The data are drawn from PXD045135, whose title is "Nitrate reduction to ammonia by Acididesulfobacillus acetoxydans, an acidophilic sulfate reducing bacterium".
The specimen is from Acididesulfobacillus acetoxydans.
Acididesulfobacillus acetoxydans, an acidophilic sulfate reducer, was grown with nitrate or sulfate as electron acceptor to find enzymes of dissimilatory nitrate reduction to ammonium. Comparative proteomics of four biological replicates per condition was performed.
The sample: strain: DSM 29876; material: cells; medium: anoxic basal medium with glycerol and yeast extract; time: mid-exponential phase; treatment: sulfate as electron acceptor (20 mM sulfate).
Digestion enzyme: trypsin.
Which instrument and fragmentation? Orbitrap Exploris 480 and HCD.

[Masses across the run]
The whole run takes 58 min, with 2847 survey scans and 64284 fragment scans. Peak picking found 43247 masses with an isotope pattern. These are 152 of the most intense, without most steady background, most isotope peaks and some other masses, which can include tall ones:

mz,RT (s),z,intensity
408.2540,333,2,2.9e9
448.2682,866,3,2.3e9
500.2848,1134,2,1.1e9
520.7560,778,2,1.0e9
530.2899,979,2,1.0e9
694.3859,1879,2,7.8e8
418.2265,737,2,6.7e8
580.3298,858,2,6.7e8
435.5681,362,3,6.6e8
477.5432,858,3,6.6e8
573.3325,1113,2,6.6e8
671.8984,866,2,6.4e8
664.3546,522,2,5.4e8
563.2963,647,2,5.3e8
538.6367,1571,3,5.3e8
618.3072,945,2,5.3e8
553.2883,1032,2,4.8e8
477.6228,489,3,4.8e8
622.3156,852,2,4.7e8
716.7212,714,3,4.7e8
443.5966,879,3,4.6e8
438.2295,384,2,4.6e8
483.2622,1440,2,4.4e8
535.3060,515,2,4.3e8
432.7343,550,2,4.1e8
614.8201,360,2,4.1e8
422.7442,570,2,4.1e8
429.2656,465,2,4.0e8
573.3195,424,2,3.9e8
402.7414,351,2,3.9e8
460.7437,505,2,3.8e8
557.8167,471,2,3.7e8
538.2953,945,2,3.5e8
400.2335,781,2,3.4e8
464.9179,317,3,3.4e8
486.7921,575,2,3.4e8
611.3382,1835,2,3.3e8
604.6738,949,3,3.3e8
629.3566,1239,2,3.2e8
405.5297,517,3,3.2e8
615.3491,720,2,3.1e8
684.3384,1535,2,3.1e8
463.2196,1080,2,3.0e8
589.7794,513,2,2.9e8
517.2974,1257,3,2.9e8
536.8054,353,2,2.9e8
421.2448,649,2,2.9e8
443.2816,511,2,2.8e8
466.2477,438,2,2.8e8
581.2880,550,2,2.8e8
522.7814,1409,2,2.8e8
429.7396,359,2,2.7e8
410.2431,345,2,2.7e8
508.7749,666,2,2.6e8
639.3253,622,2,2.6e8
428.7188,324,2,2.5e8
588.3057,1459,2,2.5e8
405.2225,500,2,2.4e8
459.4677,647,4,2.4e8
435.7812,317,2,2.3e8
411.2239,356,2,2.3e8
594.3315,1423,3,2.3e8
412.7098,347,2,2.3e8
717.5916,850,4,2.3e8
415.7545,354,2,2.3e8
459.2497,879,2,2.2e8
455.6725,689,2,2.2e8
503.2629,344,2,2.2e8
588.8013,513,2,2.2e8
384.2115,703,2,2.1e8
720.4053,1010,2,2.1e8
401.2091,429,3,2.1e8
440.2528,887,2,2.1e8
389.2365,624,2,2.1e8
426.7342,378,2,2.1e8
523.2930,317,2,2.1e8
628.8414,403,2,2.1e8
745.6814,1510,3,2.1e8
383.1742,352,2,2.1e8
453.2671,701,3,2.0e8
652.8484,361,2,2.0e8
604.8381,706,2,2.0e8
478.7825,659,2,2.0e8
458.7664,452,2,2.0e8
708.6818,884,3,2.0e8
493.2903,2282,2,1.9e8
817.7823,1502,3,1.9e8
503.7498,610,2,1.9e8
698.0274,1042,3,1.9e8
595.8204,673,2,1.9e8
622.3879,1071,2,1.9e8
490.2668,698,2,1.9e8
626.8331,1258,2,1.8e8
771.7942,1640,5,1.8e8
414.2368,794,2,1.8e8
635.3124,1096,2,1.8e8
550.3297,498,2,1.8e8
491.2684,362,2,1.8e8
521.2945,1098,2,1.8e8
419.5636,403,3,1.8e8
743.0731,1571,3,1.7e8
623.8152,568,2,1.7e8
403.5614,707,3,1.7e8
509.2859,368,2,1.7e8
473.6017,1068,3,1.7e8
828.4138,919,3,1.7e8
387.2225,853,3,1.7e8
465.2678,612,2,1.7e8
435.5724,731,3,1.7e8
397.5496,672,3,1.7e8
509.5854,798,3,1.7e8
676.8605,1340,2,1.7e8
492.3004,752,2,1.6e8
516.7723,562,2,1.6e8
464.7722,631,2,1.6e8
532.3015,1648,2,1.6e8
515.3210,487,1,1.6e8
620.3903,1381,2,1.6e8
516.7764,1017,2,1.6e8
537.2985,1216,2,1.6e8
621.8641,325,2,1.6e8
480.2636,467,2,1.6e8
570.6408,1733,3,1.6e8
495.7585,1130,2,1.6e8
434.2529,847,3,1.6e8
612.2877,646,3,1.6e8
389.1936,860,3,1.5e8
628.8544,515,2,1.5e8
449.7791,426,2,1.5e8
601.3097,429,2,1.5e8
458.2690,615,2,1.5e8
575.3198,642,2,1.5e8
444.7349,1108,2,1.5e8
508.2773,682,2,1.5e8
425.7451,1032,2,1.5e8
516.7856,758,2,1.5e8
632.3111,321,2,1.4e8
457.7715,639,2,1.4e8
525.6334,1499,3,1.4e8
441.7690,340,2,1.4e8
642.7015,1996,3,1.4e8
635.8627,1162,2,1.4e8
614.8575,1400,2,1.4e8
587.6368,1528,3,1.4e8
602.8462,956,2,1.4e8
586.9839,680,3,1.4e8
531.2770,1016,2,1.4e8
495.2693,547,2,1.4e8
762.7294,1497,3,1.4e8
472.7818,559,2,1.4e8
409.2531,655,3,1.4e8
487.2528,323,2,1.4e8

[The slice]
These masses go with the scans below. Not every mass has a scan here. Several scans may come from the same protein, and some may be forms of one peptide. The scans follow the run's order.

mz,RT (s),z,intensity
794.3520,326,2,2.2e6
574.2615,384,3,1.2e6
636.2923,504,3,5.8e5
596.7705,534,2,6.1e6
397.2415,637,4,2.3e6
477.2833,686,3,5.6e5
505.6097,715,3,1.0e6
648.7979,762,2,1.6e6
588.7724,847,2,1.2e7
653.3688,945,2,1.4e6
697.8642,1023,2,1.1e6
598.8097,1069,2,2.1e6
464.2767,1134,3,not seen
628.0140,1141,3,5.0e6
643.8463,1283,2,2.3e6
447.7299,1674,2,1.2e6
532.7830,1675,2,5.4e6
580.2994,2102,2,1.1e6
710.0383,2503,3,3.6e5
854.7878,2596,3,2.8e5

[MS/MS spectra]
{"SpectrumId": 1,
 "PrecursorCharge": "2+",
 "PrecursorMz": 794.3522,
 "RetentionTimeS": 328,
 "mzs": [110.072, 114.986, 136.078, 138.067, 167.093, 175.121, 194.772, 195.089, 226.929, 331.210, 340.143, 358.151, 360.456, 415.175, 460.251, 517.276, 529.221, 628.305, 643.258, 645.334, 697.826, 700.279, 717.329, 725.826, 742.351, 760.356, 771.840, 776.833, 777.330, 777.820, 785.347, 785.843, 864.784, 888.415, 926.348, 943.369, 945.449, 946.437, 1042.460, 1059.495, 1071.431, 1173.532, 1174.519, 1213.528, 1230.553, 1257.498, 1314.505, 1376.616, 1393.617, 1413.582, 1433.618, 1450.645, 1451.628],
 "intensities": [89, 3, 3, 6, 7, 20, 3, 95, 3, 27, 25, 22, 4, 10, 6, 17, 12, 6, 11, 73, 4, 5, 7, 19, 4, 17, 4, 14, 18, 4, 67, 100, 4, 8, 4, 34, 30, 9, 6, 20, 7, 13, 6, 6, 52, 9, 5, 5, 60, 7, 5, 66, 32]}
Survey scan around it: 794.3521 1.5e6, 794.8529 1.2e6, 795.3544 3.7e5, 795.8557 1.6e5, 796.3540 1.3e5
Peak assignments: y1 +R 175.121, y3 +GV 331.210, y4 +E 460.251, y5 +G 517.276, y6 +Q 645.334, y7 +D 760.356, y8 +Q 888.415, y9 +G 945.449, y10 +N 1059.495, y11 +N 1173.532, y12 +G 1230.553, y13 +Y 1393.617, y14 +G 1450.645, y14^2+ 725.826, b2 +HG 195.089, b3 +Y 358.151, b4 +G 415.175, b5 +N 529.221, b6 +N 643.258, b7 +G 700.279, b9 +QD 943.369, b10 +Q 1071.431, b12 +GE 1257.498, b13 +G 1314.505, b14 +V 1413.582, y6-17 628.305, y7-18 742.351, y10-17 1042.460, y12-17 1213.528, y13-17 1376.616, y14-17 1433.618, b3-18 340.143, b9-17 926.348, a2 167.093, p-18^2+ 785.347, p-17^2+ 785.843, immonium H 110.072, immonium Y 136.078
What it could be:
1. HGYGNNGQDQGEGVR (confidence 99%)
From: Lipid II isoglutaminyl synthase (glutamine-hydrolyzing) subunit GatD (gatD, A0A8S0WMP7)

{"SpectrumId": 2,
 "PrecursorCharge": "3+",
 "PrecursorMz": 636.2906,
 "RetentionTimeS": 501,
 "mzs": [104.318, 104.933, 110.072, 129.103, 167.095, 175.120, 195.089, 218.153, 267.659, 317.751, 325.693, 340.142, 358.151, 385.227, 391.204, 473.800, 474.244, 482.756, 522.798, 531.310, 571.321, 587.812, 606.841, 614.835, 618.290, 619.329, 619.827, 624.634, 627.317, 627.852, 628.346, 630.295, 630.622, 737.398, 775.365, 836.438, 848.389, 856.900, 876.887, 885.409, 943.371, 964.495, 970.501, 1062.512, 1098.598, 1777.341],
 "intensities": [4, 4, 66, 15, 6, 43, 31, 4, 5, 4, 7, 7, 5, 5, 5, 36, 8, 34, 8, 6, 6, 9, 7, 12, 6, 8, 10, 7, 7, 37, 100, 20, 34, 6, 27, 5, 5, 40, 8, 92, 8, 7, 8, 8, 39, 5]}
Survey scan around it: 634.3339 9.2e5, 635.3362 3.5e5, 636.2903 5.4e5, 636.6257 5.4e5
Against scan 1, this peptide measures about 319.16 Da heavier. Shared peaks include scan 1's b2, b3, b9 and y1. Moved by the same mass, divided by the ion's charge: that scan's y5 to 836.438 (y7 here), y6 to 964.495 (y8 here), y14^2+ to 885.409 (y16^2+ here).
Peak assignments: y1 +R 175.120, y5^2+ 325.693, y7 +GE 836.438, y8 +Q 964.495, y8^2+ 482.756, y14^2+ 775.365, y15^2+ +Y 856.900, y16^2+ +G 885.409, b2 +HG 195.089, b3 +Y 358.151, b9 943.371, y8-17^2+ 474.244, y9-17 1062.512, y15-17^2+ 848.389, y16-17^2+ 876.887, b3-18 340.142, a2 167.095, p-18^3+ 630.295, p-17^3+ 630.622, immonium H 110.072
What it could be:
1. HGYGNNGQDQGEGVRYR (confidence 90%)
From: Lipid II isoglutaminyl synthase (glutamine-hydrolyzing) subunit GatD (gatD, A0A8S0WMP7)

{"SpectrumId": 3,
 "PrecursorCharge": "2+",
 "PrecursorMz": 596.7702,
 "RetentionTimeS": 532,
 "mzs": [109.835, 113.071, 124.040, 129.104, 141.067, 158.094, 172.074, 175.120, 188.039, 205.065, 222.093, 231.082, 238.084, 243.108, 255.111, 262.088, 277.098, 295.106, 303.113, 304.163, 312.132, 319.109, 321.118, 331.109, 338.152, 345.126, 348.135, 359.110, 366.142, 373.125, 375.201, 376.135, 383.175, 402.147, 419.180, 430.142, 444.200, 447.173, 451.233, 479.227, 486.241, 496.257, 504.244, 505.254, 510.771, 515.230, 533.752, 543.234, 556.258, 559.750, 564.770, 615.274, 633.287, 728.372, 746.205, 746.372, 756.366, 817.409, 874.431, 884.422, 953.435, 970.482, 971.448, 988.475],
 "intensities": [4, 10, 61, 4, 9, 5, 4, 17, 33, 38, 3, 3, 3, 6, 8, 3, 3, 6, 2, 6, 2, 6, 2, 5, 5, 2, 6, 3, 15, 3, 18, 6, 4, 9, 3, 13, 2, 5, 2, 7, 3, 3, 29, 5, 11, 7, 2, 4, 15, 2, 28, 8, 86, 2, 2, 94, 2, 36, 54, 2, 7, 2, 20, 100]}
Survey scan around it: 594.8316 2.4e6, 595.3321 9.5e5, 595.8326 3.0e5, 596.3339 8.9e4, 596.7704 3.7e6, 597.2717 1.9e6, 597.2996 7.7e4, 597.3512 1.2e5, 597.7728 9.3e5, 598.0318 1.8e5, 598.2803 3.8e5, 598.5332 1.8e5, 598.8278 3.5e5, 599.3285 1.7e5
Peak assignments: y1 +R 175.120, y2 +E 304.163, y3 +A 375.201, y4 +E 504.244, y5 +E 633.287, y6 +I 746.372, y7 +A 817.409, y8 +G 874.431, y9 +N 988.475, b2 +GM[Oxidation] 205.065, b3 +N 319.109, b4 +G 376.135, y1-17 158.094, y5-18 615.274, y9-17 971.448, y10-17^2+ 559.750, b2-64 141.067, b3-64 255.111, b4-64 312.132, b5-17 430.142, b6-64 496.257, a4 348.135, p-64^2+ 564.770, NG internal 172.074, NGA internal 243.108, M[Oxidation]N internal 262.088
What it could be:
1. GM[Oxidation]NGAIEEAER (confidence 99%)
From: Cysteine synthase (DEACI_2343, A0A8S0XBV4)

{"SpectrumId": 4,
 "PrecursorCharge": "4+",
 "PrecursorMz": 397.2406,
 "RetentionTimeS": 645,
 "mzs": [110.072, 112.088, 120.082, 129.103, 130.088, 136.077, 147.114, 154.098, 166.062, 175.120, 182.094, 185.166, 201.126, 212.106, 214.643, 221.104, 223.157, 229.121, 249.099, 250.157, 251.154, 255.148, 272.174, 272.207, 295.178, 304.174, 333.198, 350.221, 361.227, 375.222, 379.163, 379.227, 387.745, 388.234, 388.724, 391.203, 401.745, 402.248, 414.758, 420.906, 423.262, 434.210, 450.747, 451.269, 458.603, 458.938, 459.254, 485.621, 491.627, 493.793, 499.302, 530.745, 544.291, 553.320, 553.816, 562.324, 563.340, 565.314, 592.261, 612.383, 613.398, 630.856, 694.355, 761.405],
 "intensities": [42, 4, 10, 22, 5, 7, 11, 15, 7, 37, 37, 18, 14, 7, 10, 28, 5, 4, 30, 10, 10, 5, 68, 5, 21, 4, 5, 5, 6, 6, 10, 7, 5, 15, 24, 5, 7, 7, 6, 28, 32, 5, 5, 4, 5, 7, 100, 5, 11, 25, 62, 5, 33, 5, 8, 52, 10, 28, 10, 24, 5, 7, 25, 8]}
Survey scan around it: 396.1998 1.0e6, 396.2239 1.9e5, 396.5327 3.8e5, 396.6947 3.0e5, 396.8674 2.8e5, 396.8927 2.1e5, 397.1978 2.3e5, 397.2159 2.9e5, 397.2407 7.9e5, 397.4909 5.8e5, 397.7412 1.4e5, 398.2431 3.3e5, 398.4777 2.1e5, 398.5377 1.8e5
Peak assignments: y1 +R 175.120, y7^2+ 414.758, y9^2+ +SA 493.793, y10^2+ +H 562.324, y10^3+ 375.222, y11^2+ +H 630.856, y11^3+ 420.906, y12^3+ +I 458.603, y13^3+ +V 491.627, y10-18^2+ 553.320, y10-17^2+ 553.816, a2 185.166, VIH internal 350.221, immonium H 110.072, immonium R-17 112.088, y12^3+ 13C 458.938
What it could be:
1. IVIHHSASPTVLRR (confidence 99%)
From: Animal peptidoglycan recognition proteins homologous to Bacteriophage T3 lysozyme (DEACI_2075, A0A8S0VYL6)

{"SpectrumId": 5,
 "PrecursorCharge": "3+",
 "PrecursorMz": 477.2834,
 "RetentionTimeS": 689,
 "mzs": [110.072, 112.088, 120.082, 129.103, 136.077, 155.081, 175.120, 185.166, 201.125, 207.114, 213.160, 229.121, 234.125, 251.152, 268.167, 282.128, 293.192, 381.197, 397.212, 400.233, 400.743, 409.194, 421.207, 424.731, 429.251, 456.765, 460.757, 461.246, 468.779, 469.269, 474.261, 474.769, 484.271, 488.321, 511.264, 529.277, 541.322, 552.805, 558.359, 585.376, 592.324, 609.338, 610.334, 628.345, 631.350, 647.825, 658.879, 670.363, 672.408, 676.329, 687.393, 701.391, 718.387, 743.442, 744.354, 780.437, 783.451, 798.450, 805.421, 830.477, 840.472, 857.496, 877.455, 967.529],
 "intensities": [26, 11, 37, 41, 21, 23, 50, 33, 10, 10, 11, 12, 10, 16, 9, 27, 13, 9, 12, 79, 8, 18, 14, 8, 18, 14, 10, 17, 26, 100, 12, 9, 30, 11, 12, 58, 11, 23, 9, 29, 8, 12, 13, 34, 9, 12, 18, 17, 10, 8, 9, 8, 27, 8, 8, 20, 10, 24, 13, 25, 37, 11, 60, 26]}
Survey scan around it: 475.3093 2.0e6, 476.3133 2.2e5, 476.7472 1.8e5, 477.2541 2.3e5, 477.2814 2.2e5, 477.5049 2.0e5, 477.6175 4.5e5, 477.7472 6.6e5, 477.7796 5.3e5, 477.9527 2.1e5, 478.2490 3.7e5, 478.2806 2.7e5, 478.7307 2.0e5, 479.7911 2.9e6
Compared with scan 4, the neutral mass is about 156.10 Da lighter. Shared peaks include that scan's y1. Moved by the same mass, divided by the ion's charge: scan 4's y10^2+ to 484.271 (y9^2+ here), y11^2+ to 552.805 (y10^2+ here).
Peak assignments: y1 +R 175.120, y4 +TVL 488.321, y5 +P 585.376, y5^2+ 293.192, y6 +S 672.408, y7 +A 743.442, y8 +S 830.477, y9 +H 967.529, y9^2+ 484.271, y10^2+ +H 552.805, y11^2+ +I 609.338, y12^2+ +V 658.879, b2 +IV 213.160, b6 687.393, a2 185.166, immonium H 110.072, immonium R-17 112.088
What it could be:
1. IVIHHSASPTVLR (confidence 99%)
From: Animal peptidoglycan recognition proteins homologous to Bacteriophage T3 lysozyme (DEACI_2075, A0A8S0VYL6)
Likely also present: FSSGLSAQR (2+, m/z 476.75): y4 461.246, y6 631.350, y7 718.387, y8 805.421

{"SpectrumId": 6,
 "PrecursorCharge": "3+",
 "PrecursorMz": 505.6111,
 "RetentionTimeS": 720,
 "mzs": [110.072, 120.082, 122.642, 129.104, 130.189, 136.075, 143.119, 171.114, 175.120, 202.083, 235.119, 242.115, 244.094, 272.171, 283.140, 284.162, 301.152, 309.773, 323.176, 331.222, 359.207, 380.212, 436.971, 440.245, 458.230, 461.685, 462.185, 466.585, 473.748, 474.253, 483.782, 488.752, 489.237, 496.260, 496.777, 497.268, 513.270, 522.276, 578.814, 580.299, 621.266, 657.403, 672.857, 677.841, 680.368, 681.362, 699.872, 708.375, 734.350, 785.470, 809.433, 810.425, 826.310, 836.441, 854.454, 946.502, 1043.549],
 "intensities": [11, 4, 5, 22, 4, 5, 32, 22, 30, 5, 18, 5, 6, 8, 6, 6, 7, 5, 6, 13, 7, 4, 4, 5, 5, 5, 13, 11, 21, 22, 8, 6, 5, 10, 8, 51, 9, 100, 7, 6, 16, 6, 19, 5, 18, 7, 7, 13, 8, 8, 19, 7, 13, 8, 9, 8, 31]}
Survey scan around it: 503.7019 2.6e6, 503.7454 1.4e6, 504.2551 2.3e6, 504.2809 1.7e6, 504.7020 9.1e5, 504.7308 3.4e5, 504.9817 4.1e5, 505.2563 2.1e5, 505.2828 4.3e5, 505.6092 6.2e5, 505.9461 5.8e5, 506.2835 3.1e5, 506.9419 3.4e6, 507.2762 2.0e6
Peak assignments: y1 +R 175.120, y2 +P 272.171, y3 +S 359.207, y4 +H 496.260, y7 +EAL 809.433, y8 +H 946.502, y8^2+ 473.748, y9 +P 1043.549, y9^2+ 522.276, y12^2+ +TSI 672.857, y13^2+ +A 708.375, b2 +VA 171.114, b11^2+ 578.814, y9-18^2+ 513.270, y13-17^2+ 699.872, a2 143.119, PH internal 235.119, immonium H 110.072, y8^2+ 13C 474.253
What it could be:
1. VATSIPHEALHSPR (confidence 99%)
From: Glycosyl transferase 2 protein (DEACI_0001, A0A8S0WVU7)

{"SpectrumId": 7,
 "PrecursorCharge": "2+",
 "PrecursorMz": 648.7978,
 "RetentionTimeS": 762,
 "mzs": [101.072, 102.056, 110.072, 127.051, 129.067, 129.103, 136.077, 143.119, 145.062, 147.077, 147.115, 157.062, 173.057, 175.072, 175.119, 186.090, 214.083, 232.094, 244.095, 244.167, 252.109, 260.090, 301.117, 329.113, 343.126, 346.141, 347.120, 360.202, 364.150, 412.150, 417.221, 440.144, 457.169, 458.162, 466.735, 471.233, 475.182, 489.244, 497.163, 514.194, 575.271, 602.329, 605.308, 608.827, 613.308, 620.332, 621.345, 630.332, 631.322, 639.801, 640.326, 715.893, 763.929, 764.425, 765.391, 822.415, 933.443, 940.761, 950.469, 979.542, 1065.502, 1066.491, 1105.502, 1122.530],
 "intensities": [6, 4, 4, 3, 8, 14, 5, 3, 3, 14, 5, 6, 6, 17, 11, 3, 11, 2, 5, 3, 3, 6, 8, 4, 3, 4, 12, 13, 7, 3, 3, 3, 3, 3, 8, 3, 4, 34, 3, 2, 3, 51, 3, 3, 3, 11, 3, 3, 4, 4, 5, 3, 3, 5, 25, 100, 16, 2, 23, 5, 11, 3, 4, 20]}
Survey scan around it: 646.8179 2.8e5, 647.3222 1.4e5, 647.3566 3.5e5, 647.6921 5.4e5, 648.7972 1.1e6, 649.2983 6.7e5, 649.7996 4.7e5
Peak assignments: y1 +R 175.119, y3 +NA 360.202, y4 +E 489.244, y5 +L 602.329, y6 +Y 765.391, y7 +G 822.415, y8 +Q 950.469, y9 +D 1065.502, y10 +G 1122.530, b2 +SS 175.072, b3 +G 232.094, b4 +D 347.120, b5 +Q 475.182, y4-18 471.233, y8-17 933.443, y8-18^2+ 466.735, y10-17 1105.502, b2-18 157.062, b3-18 214.083, b4-18 329.113, b5-18 457.169, b6-18 514.194, a2 147.077, p-18^2+ 639.801, SG-18 internal 127.051, SG internal 145.062, GD internal 173.057, QG internal 186.090, DQ internal 244.095, SGD internal 260.090, GDQ internal 301.117, immonium Q 101.072, immonium E 102.056, immonium Y 136.077
What it could be:
1. SSGDQGYLENAR (confidence 99%)
From: IstB-like ATP binding protein (DEACI_2525, A0A8S0Y3A3)

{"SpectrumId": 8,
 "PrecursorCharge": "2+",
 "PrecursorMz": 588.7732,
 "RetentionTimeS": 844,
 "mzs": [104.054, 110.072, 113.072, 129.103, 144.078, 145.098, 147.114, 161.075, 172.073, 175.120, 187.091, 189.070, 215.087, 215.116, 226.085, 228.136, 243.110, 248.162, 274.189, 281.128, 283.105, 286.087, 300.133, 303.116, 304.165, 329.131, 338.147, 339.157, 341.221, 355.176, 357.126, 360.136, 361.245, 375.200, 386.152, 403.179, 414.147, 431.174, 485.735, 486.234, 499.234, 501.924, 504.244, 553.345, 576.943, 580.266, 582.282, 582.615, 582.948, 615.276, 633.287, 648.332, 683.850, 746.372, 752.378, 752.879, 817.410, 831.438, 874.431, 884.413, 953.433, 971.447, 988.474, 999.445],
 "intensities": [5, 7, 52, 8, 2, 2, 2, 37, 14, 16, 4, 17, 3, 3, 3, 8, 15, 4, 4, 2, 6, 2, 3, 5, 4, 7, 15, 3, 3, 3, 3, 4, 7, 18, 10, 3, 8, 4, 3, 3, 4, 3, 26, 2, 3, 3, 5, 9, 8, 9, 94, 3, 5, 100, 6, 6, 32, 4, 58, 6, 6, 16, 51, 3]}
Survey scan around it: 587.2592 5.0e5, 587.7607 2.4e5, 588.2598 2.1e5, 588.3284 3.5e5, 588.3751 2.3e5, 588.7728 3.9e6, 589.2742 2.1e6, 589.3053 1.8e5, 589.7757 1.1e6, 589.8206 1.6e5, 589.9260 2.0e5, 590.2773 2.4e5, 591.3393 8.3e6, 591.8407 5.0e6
Compared with scan 3, this peptide measures about 15.99 Da lighter. Recurring here: scan 3's y2, y3, y4, y5, y6, y7, y8 and y9. Moved by the same mass: scan 3's b2 to 189.070, b3 to 303.116, b4 to 360.136.
Peak assignments: y1 +R 175.120, y2 +E 304.165, y3 +A 375.200, y4 +E 504.244, y5 +E 633.287, y6 +I 746.372, y7 +A 817.410, y8 +G 874.431, y9 +N 988.474, b2 +GM 189.070, b3 +N 303.116, b4 +G 360.136, b5 +A 431.174, y4-18 486.234, y5-18 615.276, y9-17 971.447, y9-18^2+ 485.735, b3-17 286.087, b5-17 414.147, a2 161.075, a5 403.179, NG-28 internal 144.078, NG internal 172.073, NGA internal 243.110, immonium M 104.054
What it could be:
1. GMNGAIEEAER (confidence 99%)
From: Cysteine synthase (DEACI_2343, A0A8S0XBV4)

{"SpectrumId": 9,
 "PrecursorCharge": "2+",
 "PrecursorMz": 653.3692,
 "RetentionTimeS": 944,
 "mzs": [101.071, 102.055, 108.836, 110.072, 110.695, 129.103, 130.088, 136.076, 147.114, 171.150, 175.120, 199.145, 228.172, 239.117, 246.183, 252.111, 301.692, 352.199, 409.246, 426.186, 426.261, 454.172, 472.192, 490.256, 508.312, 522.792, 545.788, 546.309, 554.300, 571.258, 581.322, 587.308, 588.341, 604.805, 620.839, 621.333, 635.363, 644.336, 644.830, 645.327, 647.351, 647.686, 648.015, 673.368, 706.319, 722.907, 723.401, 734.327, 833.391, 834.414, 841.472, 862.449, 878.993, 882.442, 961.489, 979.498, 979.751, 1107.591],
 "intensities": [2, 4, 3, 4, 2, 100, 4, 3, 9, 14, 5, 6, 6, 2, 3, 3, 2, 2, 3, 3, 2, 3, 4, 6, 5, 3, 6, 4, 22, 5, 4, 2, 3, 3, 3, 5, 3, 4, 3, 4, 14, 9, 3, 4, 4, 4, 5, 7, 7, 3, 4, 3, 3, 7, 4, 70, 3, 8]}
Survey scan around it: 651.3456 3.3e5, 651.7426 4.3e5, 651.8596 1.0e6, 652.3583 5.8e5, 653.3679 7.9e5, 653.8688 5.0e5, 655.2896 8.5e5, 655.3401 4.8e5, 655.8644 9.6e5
Peak assignments: y1 +K 147.114, y2 +V 246.183, y3 +Y 409.246, y4 +V 508.312, y8 882.442, y9 +P 979.498, y9^2+ 490.256, y10 +K 1107.591, y10^2+ 554.300, b2 +VV 199.145, y1-18 129.103, y1-17 130.088, y2-18 228.172, y9-18 961.489, y10-17^2+ 545.788, a2 171.150, PGMAD internal 472.192, PGMADV internal 571.258, immonium Y 136.076
What it could be:
1. VVKPGMADVYVK (confidence 99%)
From: Cysteine synthase (DEACI_2343, A0A8S0XBV4)

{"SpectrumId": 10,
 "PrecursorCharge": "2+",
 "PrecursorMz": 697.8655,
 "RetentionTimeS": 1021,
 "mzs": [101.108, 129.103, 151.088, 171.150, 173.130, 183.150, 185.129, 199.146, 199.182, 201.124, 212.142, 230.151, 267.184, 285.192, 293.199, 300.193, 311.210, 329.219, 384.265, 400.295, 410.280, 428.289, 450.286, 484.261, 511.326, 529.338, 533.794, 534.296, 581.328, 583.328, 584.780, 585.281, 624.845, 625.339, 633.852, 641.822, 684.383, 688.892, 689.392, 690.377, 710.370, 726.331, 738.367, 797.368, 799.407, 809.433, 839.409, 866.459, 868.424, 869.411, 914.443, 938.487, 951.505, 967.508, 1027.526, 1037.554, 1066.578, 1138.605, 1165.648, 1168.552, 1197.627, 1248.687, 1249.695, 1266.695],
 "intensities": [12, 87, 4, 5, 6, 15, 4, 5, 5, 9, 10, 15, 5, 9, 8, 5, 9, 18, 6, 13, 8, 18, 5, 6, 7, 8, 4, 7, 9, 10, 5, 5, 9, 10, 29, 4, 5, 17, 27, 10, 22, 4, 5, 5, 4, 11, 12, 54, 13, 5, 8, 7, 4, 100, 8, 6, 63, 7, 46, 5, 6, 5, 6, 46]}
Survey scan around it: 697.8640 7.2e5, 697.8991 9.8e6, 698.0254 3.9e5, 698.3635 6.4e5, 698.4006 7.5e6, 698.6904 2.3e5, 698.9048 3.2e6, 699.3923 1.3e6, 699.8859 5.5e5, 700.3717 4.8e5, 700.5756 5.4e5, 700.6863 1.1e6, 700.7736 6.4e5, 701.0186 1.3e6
Peak assignments: y6 726.331, y7 +A 797.368, y11 1168.552, y11^2+ 584.780, b6-17 581.328, a2 199.182, immonium K 101.108, y11^2+ 13C 585.281
What it could be:
1. LLGDKAAYEGMAR (confidence 90%)
From: UDP-N-acetylglucosamine 2-epimerase (non-hydrolyzing) (DEACI_0363, A0A8S0XAE5)
Likely also present: KTVVTGVEMFRK (2+, m/z 697.90): b2 230.151, b3 329.219, b4 428.289, y3 450.286, b5 529.338, y5 710.370, y6 809.433, y7 866.459, y8 967.508, y9 1066.578, y11 1266.695

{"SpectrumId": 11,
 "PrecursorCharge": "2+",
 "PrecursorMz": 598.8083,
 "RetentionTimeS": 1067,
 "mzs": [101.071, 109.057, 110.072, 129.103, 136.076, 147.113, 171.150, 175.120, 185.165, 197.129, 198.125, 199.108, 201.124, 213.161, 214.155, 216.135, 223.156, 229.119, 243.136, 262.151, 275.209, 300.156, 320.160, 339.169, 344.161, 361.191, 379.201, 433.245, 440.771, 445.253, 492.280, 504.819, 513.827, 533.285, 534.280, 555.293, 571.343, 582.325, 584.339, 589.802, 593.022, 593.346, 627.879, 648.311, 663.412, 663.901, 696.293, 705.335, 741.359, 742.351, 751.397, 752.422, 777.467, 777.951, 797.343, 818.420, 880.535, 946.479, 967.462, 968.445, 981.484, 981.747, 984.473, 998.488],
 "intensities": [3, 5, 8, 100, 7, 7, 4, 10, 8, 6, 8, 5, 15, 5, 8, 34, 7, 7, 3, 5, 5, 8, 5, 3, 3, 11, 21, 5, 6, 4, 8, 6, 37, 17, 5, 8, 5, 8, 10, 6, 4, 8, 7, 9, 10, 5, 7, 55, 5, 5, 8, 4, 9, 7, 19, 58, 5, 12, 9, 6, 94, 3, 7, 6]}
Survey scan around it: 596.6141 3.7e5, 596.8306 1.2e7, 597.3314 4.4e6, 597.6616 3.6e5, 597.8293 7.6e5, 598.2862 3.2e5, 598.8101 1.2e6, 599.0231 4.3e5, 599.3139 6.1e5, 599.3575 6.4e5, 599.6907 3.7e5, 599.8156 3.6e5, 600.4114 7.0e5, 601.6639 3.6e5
Peak assignments: y1 +R 175.120, y4 +AWT 533.285, y5 +D 648.311, y6 +G 705.335, y7 +L 818.420, y8 +Y 981.484, y9^2+ +K 555.293, b2 +SK 216.135, b3 +Y 379.201, b4 +L 492.280, b2-18 198.125, b2-17 199.108, b3-18 361.191, p-18^2+ 589.802, immonium Y 136.076
What it could be:
1. SKYLGDAWTR (confidence 99%)
From: Biotinyl protein ligase (BPL) and lipoyl protein ligase (LPL), catalytic domain (DEACI_0158, A0A8S0W555)

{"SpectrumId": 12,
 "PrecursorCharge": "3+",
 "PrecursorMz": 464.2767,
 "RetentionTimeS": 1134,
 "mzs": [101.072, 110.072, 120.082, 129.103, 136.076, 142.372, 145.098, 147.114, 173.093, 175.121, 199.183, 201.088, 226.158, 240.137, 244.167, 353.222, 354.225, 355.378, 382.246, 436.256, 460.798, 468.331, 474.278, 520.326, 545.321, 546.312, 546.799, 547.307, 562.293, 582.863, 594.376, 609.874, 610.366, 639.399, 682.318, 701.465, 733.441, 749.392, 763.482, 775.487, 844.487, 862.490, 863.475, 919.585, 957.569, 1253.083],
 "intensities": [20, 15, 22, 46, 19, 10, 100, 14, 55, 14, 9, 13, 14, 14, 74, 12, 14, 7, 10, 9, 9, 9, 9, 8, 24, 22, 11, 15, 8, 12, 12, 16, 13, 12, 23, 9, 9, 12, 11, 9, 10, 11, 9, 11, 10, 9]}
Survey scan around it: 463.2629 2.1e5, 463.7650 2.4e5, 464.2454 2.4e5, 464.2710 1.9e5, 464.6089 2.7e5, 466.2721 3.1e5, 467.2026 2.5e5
Peak assignments: y1 +K 147.114, y2 +P 244.167, y7 763.482, y7^2+ 382.246, y9 +GV 919.585, y12^2+ +EAV 609.874, b2 +TA 173.093, y1-18 129.103, y2-18 226.158, a2 145.098, immonium H 110.072
What it could be:
1. TAEAVGVHGVIIPK (confidence 90%)
From: 23S rRNA (Guanosine-2'-O-)-methyltransferase RlmB (DEACI_0724, A0A8S0Y1X7)

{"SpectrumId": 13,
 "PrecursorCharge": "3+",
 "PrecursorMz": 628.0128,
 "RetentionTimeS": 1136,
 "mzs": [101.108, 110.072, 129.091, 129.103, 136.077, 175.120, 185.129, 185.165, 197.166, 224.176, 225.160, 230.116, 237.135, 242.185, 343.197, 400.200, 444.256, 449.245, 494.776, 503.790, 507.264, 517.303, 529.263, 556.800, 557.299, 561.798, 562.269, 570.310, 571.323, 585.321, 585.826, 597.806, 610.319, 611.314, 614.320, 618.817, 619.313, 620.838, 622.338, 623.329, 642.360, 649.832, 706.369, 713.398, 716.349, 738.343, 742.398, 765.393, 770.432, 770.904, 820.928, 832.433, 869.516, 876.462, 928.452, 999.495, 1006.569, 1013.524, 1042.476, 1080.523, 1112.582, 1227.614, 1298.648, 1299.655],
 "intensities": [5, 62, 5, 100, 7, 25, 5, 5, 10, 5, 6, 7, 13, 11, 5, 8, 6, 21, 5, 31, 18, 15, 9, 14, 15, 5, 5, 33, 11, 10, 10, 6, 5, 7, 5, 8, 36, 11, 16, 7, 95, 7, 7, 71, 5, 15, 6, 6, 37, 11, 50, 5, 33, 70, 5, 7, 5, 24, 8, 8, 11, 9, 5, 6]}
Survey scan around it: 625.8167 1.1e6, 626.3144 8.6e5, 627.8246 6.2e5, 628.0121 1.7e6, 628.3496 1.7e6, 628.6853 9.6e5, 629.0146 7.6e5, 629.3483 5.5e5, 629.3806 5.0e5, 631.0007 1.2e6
Peak assignments: y1 +R 175.120, y4 +PTA 444.256, y6 +PT 642.360, y7 +A 713.398, y8 +Y 876.462, y9 +H 1013.524, y9^2+ 507.264, y10 +V 1112.582, y10^2+ 556.800, y11 +D 1227.614, y11^2+ 614.320, y12 +A 1298.648, y12^2+ 649.832, y13^2+ +L 706.369, y16^2+ +TGA 820.928, b2 +KL 242.185, b8 770.432, b9 +V 869.516, b10 +H 1006.569, b10^2+ 503.790, b11^2+ +Y 585.321, b12^2+ +A 620.838, b2-18 224.176, b2-17 225.160, b10-18^2+ 494.776, a1 101.108, p-17^3+ 622.338, AL internal 185.129, TGA internal 230.116, VH internal 237.135, LTGA internal 343.197, VHY internal 400.200, immonium H 110.072, immonium Y 136.077, y10^2+ 13C 557.299, b11^2+ 13C 585.826, y12 13C 1299.655
What it could be:
1. KLTGALADVHYAPTPTAR (confidence 99%)
From: UDP-N-acetylglucosamine 2-epimerase (non-hydrolyzing) (DEACI_0363, A0A8S0XAE5)

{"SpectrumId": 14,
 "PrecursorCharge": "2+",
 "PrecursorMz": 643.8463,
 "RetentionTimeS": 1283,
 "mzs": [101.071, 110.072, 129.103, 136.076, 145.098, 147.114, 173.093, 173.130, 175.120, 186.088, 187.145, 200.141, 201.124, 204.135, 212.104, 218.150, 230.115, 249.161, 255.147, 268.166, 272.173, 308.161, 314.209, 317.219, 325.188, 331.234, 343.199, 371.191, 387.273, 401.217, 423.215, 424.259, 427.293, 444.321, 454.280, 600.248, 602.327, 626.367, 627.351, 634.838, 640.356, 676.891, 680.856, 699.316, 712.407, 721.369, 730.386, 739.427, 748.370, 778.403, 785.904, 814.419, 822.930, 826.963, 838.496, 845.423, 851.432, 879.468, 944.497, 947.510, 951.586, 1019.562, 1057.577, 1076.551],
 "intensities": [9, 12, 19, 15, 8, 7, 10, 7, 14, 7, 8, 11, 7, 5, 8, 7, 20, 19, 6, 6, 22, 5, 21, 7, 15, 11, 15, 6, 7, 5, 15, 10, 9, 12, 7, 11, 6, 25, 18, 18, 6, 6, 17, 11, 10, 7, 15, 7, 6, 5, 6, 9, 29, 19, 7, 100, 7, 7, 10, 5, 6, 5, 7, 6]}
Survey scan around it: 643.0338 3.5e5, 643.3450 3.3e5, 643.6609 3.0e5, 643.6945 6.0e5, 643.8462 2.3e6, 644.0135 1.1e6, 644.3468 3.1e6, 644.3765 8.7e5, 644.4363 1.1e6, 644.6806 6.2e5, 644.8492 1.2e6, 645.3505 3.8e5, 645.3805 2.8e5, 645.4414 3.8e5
Peak assignments: y1 +K 147.114, y7 748.370, y8 +P 845.423, y8^2+ 423.215, y9 +V 944.497, y10 +L 1057.577, b2 +QT 230.115, b3 +L 343.199, y1-18 129.103, b2-18 212.104, b3-18 325.188, b4-18 424.259, a1 101.071, p-18^2+ 634.838, TLV internal 314.209, PGMNAE internal 600.248
What it could be:
1. QTLVPGMNAEVK (confidence 90%)
From: Biotin-lipoyl like (DEACI_0230, A0A8S0WKU0)
Likely also present: ATIGQVGNLEHENIHLGK (3+, m/z 644.01): b2 173.093, y2 204.135, y3 317.219, y4 454.280, b7 627.351, y8 947.510, y9 1076.551

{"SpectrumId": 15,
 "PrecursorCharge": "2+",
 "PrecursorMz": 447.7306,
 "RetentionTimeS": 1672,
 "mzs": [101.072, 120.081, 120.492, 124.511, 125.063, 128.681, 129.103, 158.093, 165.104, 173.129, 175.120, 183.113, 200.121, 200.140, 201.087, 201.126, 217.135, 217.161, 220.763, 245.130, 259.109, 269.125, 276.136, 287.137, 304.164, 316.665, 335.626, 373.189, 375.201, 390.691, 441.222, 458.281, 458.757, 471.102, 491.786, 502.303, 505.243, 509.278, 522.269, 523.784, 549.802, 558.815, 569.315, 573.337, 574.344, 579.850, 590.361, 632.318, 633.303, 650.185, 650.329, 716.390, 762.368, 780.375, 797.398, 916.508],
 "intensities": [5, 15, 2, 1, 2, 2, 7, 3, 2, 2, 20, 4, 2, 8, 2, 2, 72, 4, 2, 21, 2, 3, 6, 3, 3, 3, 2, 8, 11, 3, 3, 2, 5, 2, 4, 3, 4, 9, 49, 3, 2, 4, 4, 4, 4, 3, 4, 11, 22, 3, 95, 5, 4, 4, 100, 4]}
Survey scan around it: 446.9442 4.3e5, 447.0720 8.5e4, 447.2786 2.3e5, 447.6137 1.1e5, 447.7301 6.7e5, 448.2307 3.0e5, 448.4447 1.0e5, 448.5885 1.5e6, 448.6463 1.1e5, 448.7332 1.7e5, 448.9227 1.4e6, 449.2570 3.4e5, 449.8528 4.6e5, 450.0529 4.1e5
Peak assignments: y1 +R 175.120, y2 +E 304.164, y3 +A 375.201, y4 +F 522.269, y5 +Q 650.329, y6 +F 797.398, b2 +PF 245.130, b3 +Q 373.189, y1-17 158.093, y2-17 287.137, y4-17 505.243, y5-18 632.318, y5-17 633.303, y5-18^2+ 316.665, y6-17 780.375, y6-17^2+ 390.691, a2 217.135, AE internal 201.087, FQ internal 276.136, immonium Q 101.072, immonium F 120.081
What it could be:
1. PFQFAER (confidence 99%)
From: 23S rRNA (Guanosine-2'-O-)-methyltransferase RlmB (DEACI_0724, A0A8S0Y1X7)

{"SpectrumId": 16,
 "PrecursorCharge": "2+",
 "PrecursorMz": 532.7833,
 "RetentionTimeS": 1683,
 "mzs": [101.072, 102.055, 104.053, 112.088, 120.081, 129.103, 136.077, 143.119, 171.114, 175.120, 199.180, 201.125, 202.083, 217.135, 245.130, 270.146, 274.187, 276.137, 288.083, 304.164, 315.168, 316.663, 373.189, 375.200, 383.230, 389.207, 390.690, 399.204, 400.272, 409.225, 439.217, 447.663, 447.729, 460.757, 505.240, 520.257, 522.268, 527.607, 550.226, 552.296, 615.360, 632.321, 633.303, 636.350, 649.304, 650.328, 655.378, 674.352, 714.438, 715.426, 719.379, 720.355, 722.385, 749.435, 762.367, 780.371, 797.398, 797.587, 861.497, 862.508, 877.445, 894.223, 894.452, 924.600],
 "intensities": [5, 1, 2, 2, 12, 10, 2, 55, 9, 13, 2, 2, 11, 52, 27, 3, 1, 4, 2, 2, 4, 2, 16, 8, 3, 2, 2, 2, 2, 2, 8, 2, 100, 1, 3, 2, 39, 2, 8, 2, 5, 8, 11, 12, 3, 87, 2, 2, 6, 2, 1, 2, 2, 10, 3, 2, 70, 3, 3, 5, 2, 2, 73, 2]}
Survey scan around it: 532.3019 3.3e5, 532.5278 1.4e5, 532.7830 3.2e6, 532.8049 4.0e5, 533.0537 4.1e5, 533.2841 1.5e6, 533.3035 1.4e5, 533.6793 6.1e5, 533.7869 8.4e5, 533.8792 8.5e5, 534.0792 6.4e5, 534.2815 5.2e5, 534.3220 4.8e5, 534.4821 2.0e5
Relative to scan 15, this peptide measures about 170.11 Da heavier. The two peak together, so the shorter may have broken off the longer in the ion source. Shared peaks include scan 15's y1, y2, y3, y4, y5 and y6.
Peak assignments: y1 +R 175.120, y2 +E 304.164, y3 +A 375.200, y4 +F 522.268, y5 +Q 650.328, y6 +F 797.398, y6^2+ 399.204, y7 +P 894.452, y7^2+ 447.729, b2 +GI 171.114, y4-17 505.240, y5-18 632.321, y5-17 633.303, y5-18^2+ 316.663, y6-17 780.371, y6-17^2+ 390.690, y7-17^2+ 439.217, a2 143.119, PF-28 internal 217.135, PF internal 245.130, FQ internal 276.137, PFQ internal 373.189, PFQF internal 520.257, immonium Q 101.072, immonium E 102.055, immonium R-17 112.088, immonium F 120.081
What it could be:
1. GIPFQFAER (confidence 99%)
From: 23S rRNA (Guanosine-2'-O-)-methyltransferase RlmB (DEACI_0724, A0A8S0Y1X7)
Likely also present: SNLLNLAYR (2+, m/z 532.30): b2 202.083, b3 315.168, y3 409.225, y5 636.350, b6 655.378, y6 749.435

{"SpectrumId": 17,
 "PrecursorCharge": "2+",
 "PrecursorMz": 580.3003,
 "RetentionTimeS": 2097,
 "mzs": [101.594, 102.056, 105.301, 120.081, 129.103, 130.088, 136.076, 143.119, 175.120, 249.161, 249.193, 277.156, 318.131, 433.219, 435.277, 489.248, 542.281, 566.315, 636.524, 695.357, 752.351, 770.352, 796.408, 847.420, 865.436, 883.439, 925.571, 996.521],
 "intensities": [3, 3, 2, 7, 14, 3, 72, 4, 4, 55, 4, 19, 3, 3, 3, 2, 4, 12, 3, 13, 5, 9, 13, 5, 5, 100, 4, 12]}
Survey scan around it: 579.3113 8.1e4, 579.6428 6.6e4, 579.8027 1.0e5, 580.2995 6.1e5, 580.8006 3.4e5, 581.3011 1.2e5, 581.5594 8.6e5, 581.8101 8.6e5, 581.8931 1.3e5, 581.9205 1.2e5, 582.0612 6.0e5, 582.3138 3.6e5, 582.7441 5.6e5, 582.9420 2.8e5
Peak assignments: y3 +FRL 435.277, y4 +M 566.315, y5 +E 695.357, y6 +T 796.408, y7 +S 883.439, y8 +L 996.521, b2 +YL 277.156, y7-18 865.436, y7-18^2+ 433.219, a2 249.161, STE internal 318.131, immonium E 102.056, immonium F 120.081, immonium Y 136.076
What it could be:
1. YLSTEMFRL (confidence 99%)
From: Cysteine synthase (DEACI_2343, A0A8S0XBV4)

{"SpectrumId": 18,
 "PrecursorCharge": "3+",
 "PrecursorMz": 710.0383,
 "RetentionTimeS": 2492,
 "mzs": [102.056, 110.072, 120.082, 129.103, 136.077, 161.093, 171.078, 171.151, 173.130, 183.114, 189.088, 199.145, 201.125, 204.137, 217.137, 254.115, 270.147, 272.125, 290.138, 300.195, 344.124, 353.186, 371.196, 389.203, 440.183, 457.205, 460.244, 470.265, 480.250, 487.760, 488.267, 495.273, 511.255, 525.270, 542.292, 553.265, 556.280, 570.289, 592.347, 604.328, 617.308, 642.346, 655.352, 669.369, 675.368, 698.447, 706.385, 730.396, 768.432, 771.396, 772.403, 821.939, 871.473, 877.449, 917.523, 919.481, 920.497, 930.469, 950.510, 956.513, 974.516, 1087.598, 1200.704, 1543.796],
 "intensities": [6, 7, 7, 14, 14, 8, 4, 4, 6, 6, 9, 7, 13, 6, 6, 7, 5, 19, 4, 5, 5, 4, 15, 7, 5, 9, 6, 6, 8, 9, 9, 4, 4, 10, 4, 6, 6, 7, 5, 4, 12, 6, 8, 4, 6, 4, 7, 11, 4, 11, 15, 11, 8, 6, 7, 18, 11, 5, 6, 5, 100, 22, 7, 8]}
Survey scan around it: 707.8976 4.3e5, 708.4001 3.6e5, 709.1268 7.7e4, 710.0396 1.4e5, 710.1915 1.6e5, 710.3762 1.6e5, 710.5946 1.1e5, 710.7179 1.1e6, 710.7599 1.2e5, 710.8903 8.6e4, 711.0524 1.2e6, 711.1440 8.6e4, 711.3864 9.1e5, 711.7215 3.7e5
Peak assignments: y5 604.328, y6 +A 675.368, y8 +PF 919.481, y8^2+ 460.244, b5 592.347, b8 +PLD 917.523, immonium E 102.056, immonium H 110.072, immonium F 120.082, immonium Y 136.077
What it could be:
1. VHLIEPLDYEPFANLMAR (confidence 90%)
From: UDP-N-acetylglucosamine 2-epimerase (non-hydrolyzing) (DEACI_0363, A0A8S0XAE5)
Likely also present: TSTVVVGGDNLLPFLHFEGK (3+, m/z 710.72): b2 189.088, y2 204.137, b3 290.138, b4 389.203, y4 480.250, y5 617.308, y6 730.396, y8 974.516, y9 1087.598, y14 1543.796

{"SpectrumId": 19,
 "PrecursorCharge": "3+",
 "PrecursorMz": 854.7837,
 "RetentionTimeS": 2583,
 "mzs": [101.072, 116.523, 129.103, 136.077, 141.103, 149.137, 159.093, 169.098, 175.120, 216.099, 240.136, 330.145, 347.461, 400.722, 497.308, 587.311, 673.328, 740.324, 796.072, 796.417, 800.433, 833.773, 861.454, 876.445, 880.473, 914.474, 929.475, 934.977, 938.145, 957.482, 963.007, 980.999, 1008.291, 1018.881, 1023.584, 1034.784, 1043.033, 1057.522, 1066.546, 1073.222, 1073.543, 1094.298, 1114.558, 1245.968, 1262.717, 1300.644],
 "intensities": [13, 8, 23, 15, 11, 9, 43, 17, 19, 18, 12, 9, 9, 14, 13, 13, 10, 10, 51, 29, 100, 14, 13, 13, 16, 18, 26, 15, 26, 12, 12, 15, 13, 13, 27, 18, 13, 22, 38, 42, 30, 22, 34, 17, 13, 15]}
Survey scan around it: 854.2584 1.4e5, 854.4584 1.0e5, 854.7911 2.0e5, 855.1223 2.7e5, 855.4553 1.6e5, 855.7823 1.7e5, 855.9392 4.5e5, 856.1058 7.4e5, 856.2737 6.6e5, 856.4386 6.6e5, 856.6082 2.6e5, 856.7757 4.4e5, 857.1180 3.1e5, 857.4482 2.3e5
Peak assignments: y1 +R 175.120, y8 800.433, y8^2+ 400.722, y9 +E 929.475, y10 +Q 1057.522, y11 +G 1114.558, y12 +W 1300.644, b5 497.308, b10 1023.584, b13 +PAA 1262.717, PAA internal 240.136, immonium Q 101.072, immonium W 159.093
What it could be:
1. LIGNVIADLNPAAWGQEPTGEAAVR (confidence 90%)
From: Lipid II isoglutaminyl synthase (glutamine-hydrolyzing) subunit GatD (gatD, A0A8S0WMP7)

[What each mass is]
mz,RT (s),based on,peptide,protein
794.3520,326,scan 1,HGYGNNGQDQGEGVR,gatD
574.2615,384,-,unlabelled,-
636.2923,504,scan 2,HGYGNNGQDQGEGVRYR,gatD
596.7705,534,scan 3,GM[Oxidation]NGAIEEAER,Cysteine synthase (A0A8S0XBV4)
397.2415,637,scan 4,IVIHHSASPTVLRR,Animal peptidoglycan recognition proteins homologous to Bacteriophage T3 lysozyme (A0A8S0VYL6)
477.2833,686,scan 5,IVIHHSASPTVLR,Animal peptidoglycan recognition proteins homologous to Bacteriophage T3 lysozyme (A0A8S0VYL6)
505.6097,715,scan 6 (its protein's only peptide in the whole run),VATSIPHEALHSPR,Glycosyl transferase 2 protein (A0A8S0WVU7) (rests on one peptide)
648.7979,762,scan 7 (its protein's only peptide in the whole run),SSGDQGYLENAR,IstB-like ATP binding protein (A0A8S0Y3A3) (rests on one peptide)
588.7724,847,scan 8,GMNGAIEEAER,Cysteine synthase (A0A8S0XBV4)
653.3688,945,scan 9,VVKPGMADVYVK,Cysteine synthase (A0A8S0XBV4)
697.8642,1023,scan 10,LLGDKAAYEGMAR,UDP-N-acetylglucosamine 2-epimerase (non-hydrolyzing) (A0A8S0XAE5)
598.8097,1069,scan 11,SKYLGDAWTR,"Biotinyl protein ligase (BPL) and lipoyl protein ligase (LPL), catalytic domain (A0A8S0W555)"
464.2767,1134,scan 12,TAEAVGVHGVIIPK,23S rRNA (Guanosine-2'-O-)-methyltransferase RlmB (A0A8S0Y1X7)
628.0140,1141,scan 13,KLTGALADVHYAPTPTAR,UDP-N-acetylglucosamine 2-epimerase (non-hydrolyzing) (A0A8S0XAE5)
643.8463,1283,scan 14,QTLVPGMNAEVK,Biotin-lipoyl like (A0A8S0WKU0)
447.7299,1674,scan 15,PFQFAER,23S rRNA (Guanosine-2'-O-)-methyltransferase RlmB (A0A8S0Y1X7)
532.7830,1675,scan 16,GIPFQFAER,23S rRNA (Guanosine-2'-O-)-methyltransferase RlmB (A0A8S0Y1X7)
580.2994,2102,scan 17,YLSTEMFRL,Cysteine synthase (A0A8S0XBV4)
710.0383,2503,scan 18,VHLIEPLDYEPFANLMAR,UDP-N-acetylglucosamine 2-epimerase (non-hydrolyzing) (A0A8S0XAE5)
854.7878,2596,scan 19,LIGNVIADLNPAAWGQEPTGEAAVR,gatD

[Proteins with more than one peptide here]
- Scans 1, 2 and 19: 3 peptides of Lipid II isoglutaminyl synthase (glutamine-hydrolyzing) subunit GatD (gatD, A0A8S0WMP7). These scans cover residues 128-152 and 228-244 of its 301 residues.
- Scans 3, 8, 9 and 17: 3 peptides of Cysteine synthase (DEACI_2343, A0A8S0XBV4). These scans cover residues 25-36, 124-134 and 300-308 of its 308 residues.
- Scans 4 and 5: 2 peptides of Animal peptidoglycan recognition proteins homologous to Bacteriophage T3 lysozyme (DEACI_2075, A0A8S0VYL6). These scans cover residues 6-19 of its 151 residues.
- Scans 10, 13 and 18: 3 peptides of UDP-N-acetylglucosamine 2-epimerase (non-hydrolyzing) (DEACI_0363, A0A8S0XAE5). These scans cover residues 140-157, 266-283 and 340-352 of its 381 residues.
- Scans 12, 15 and 16: 3 peptides of 23S rRNA (Guanosine-2'-O-)-methyltransferase RlmB (DEACI_0724, A0A8S0Y1X7). These scans cover residues 47-55 and 116-129 of its 246 residues.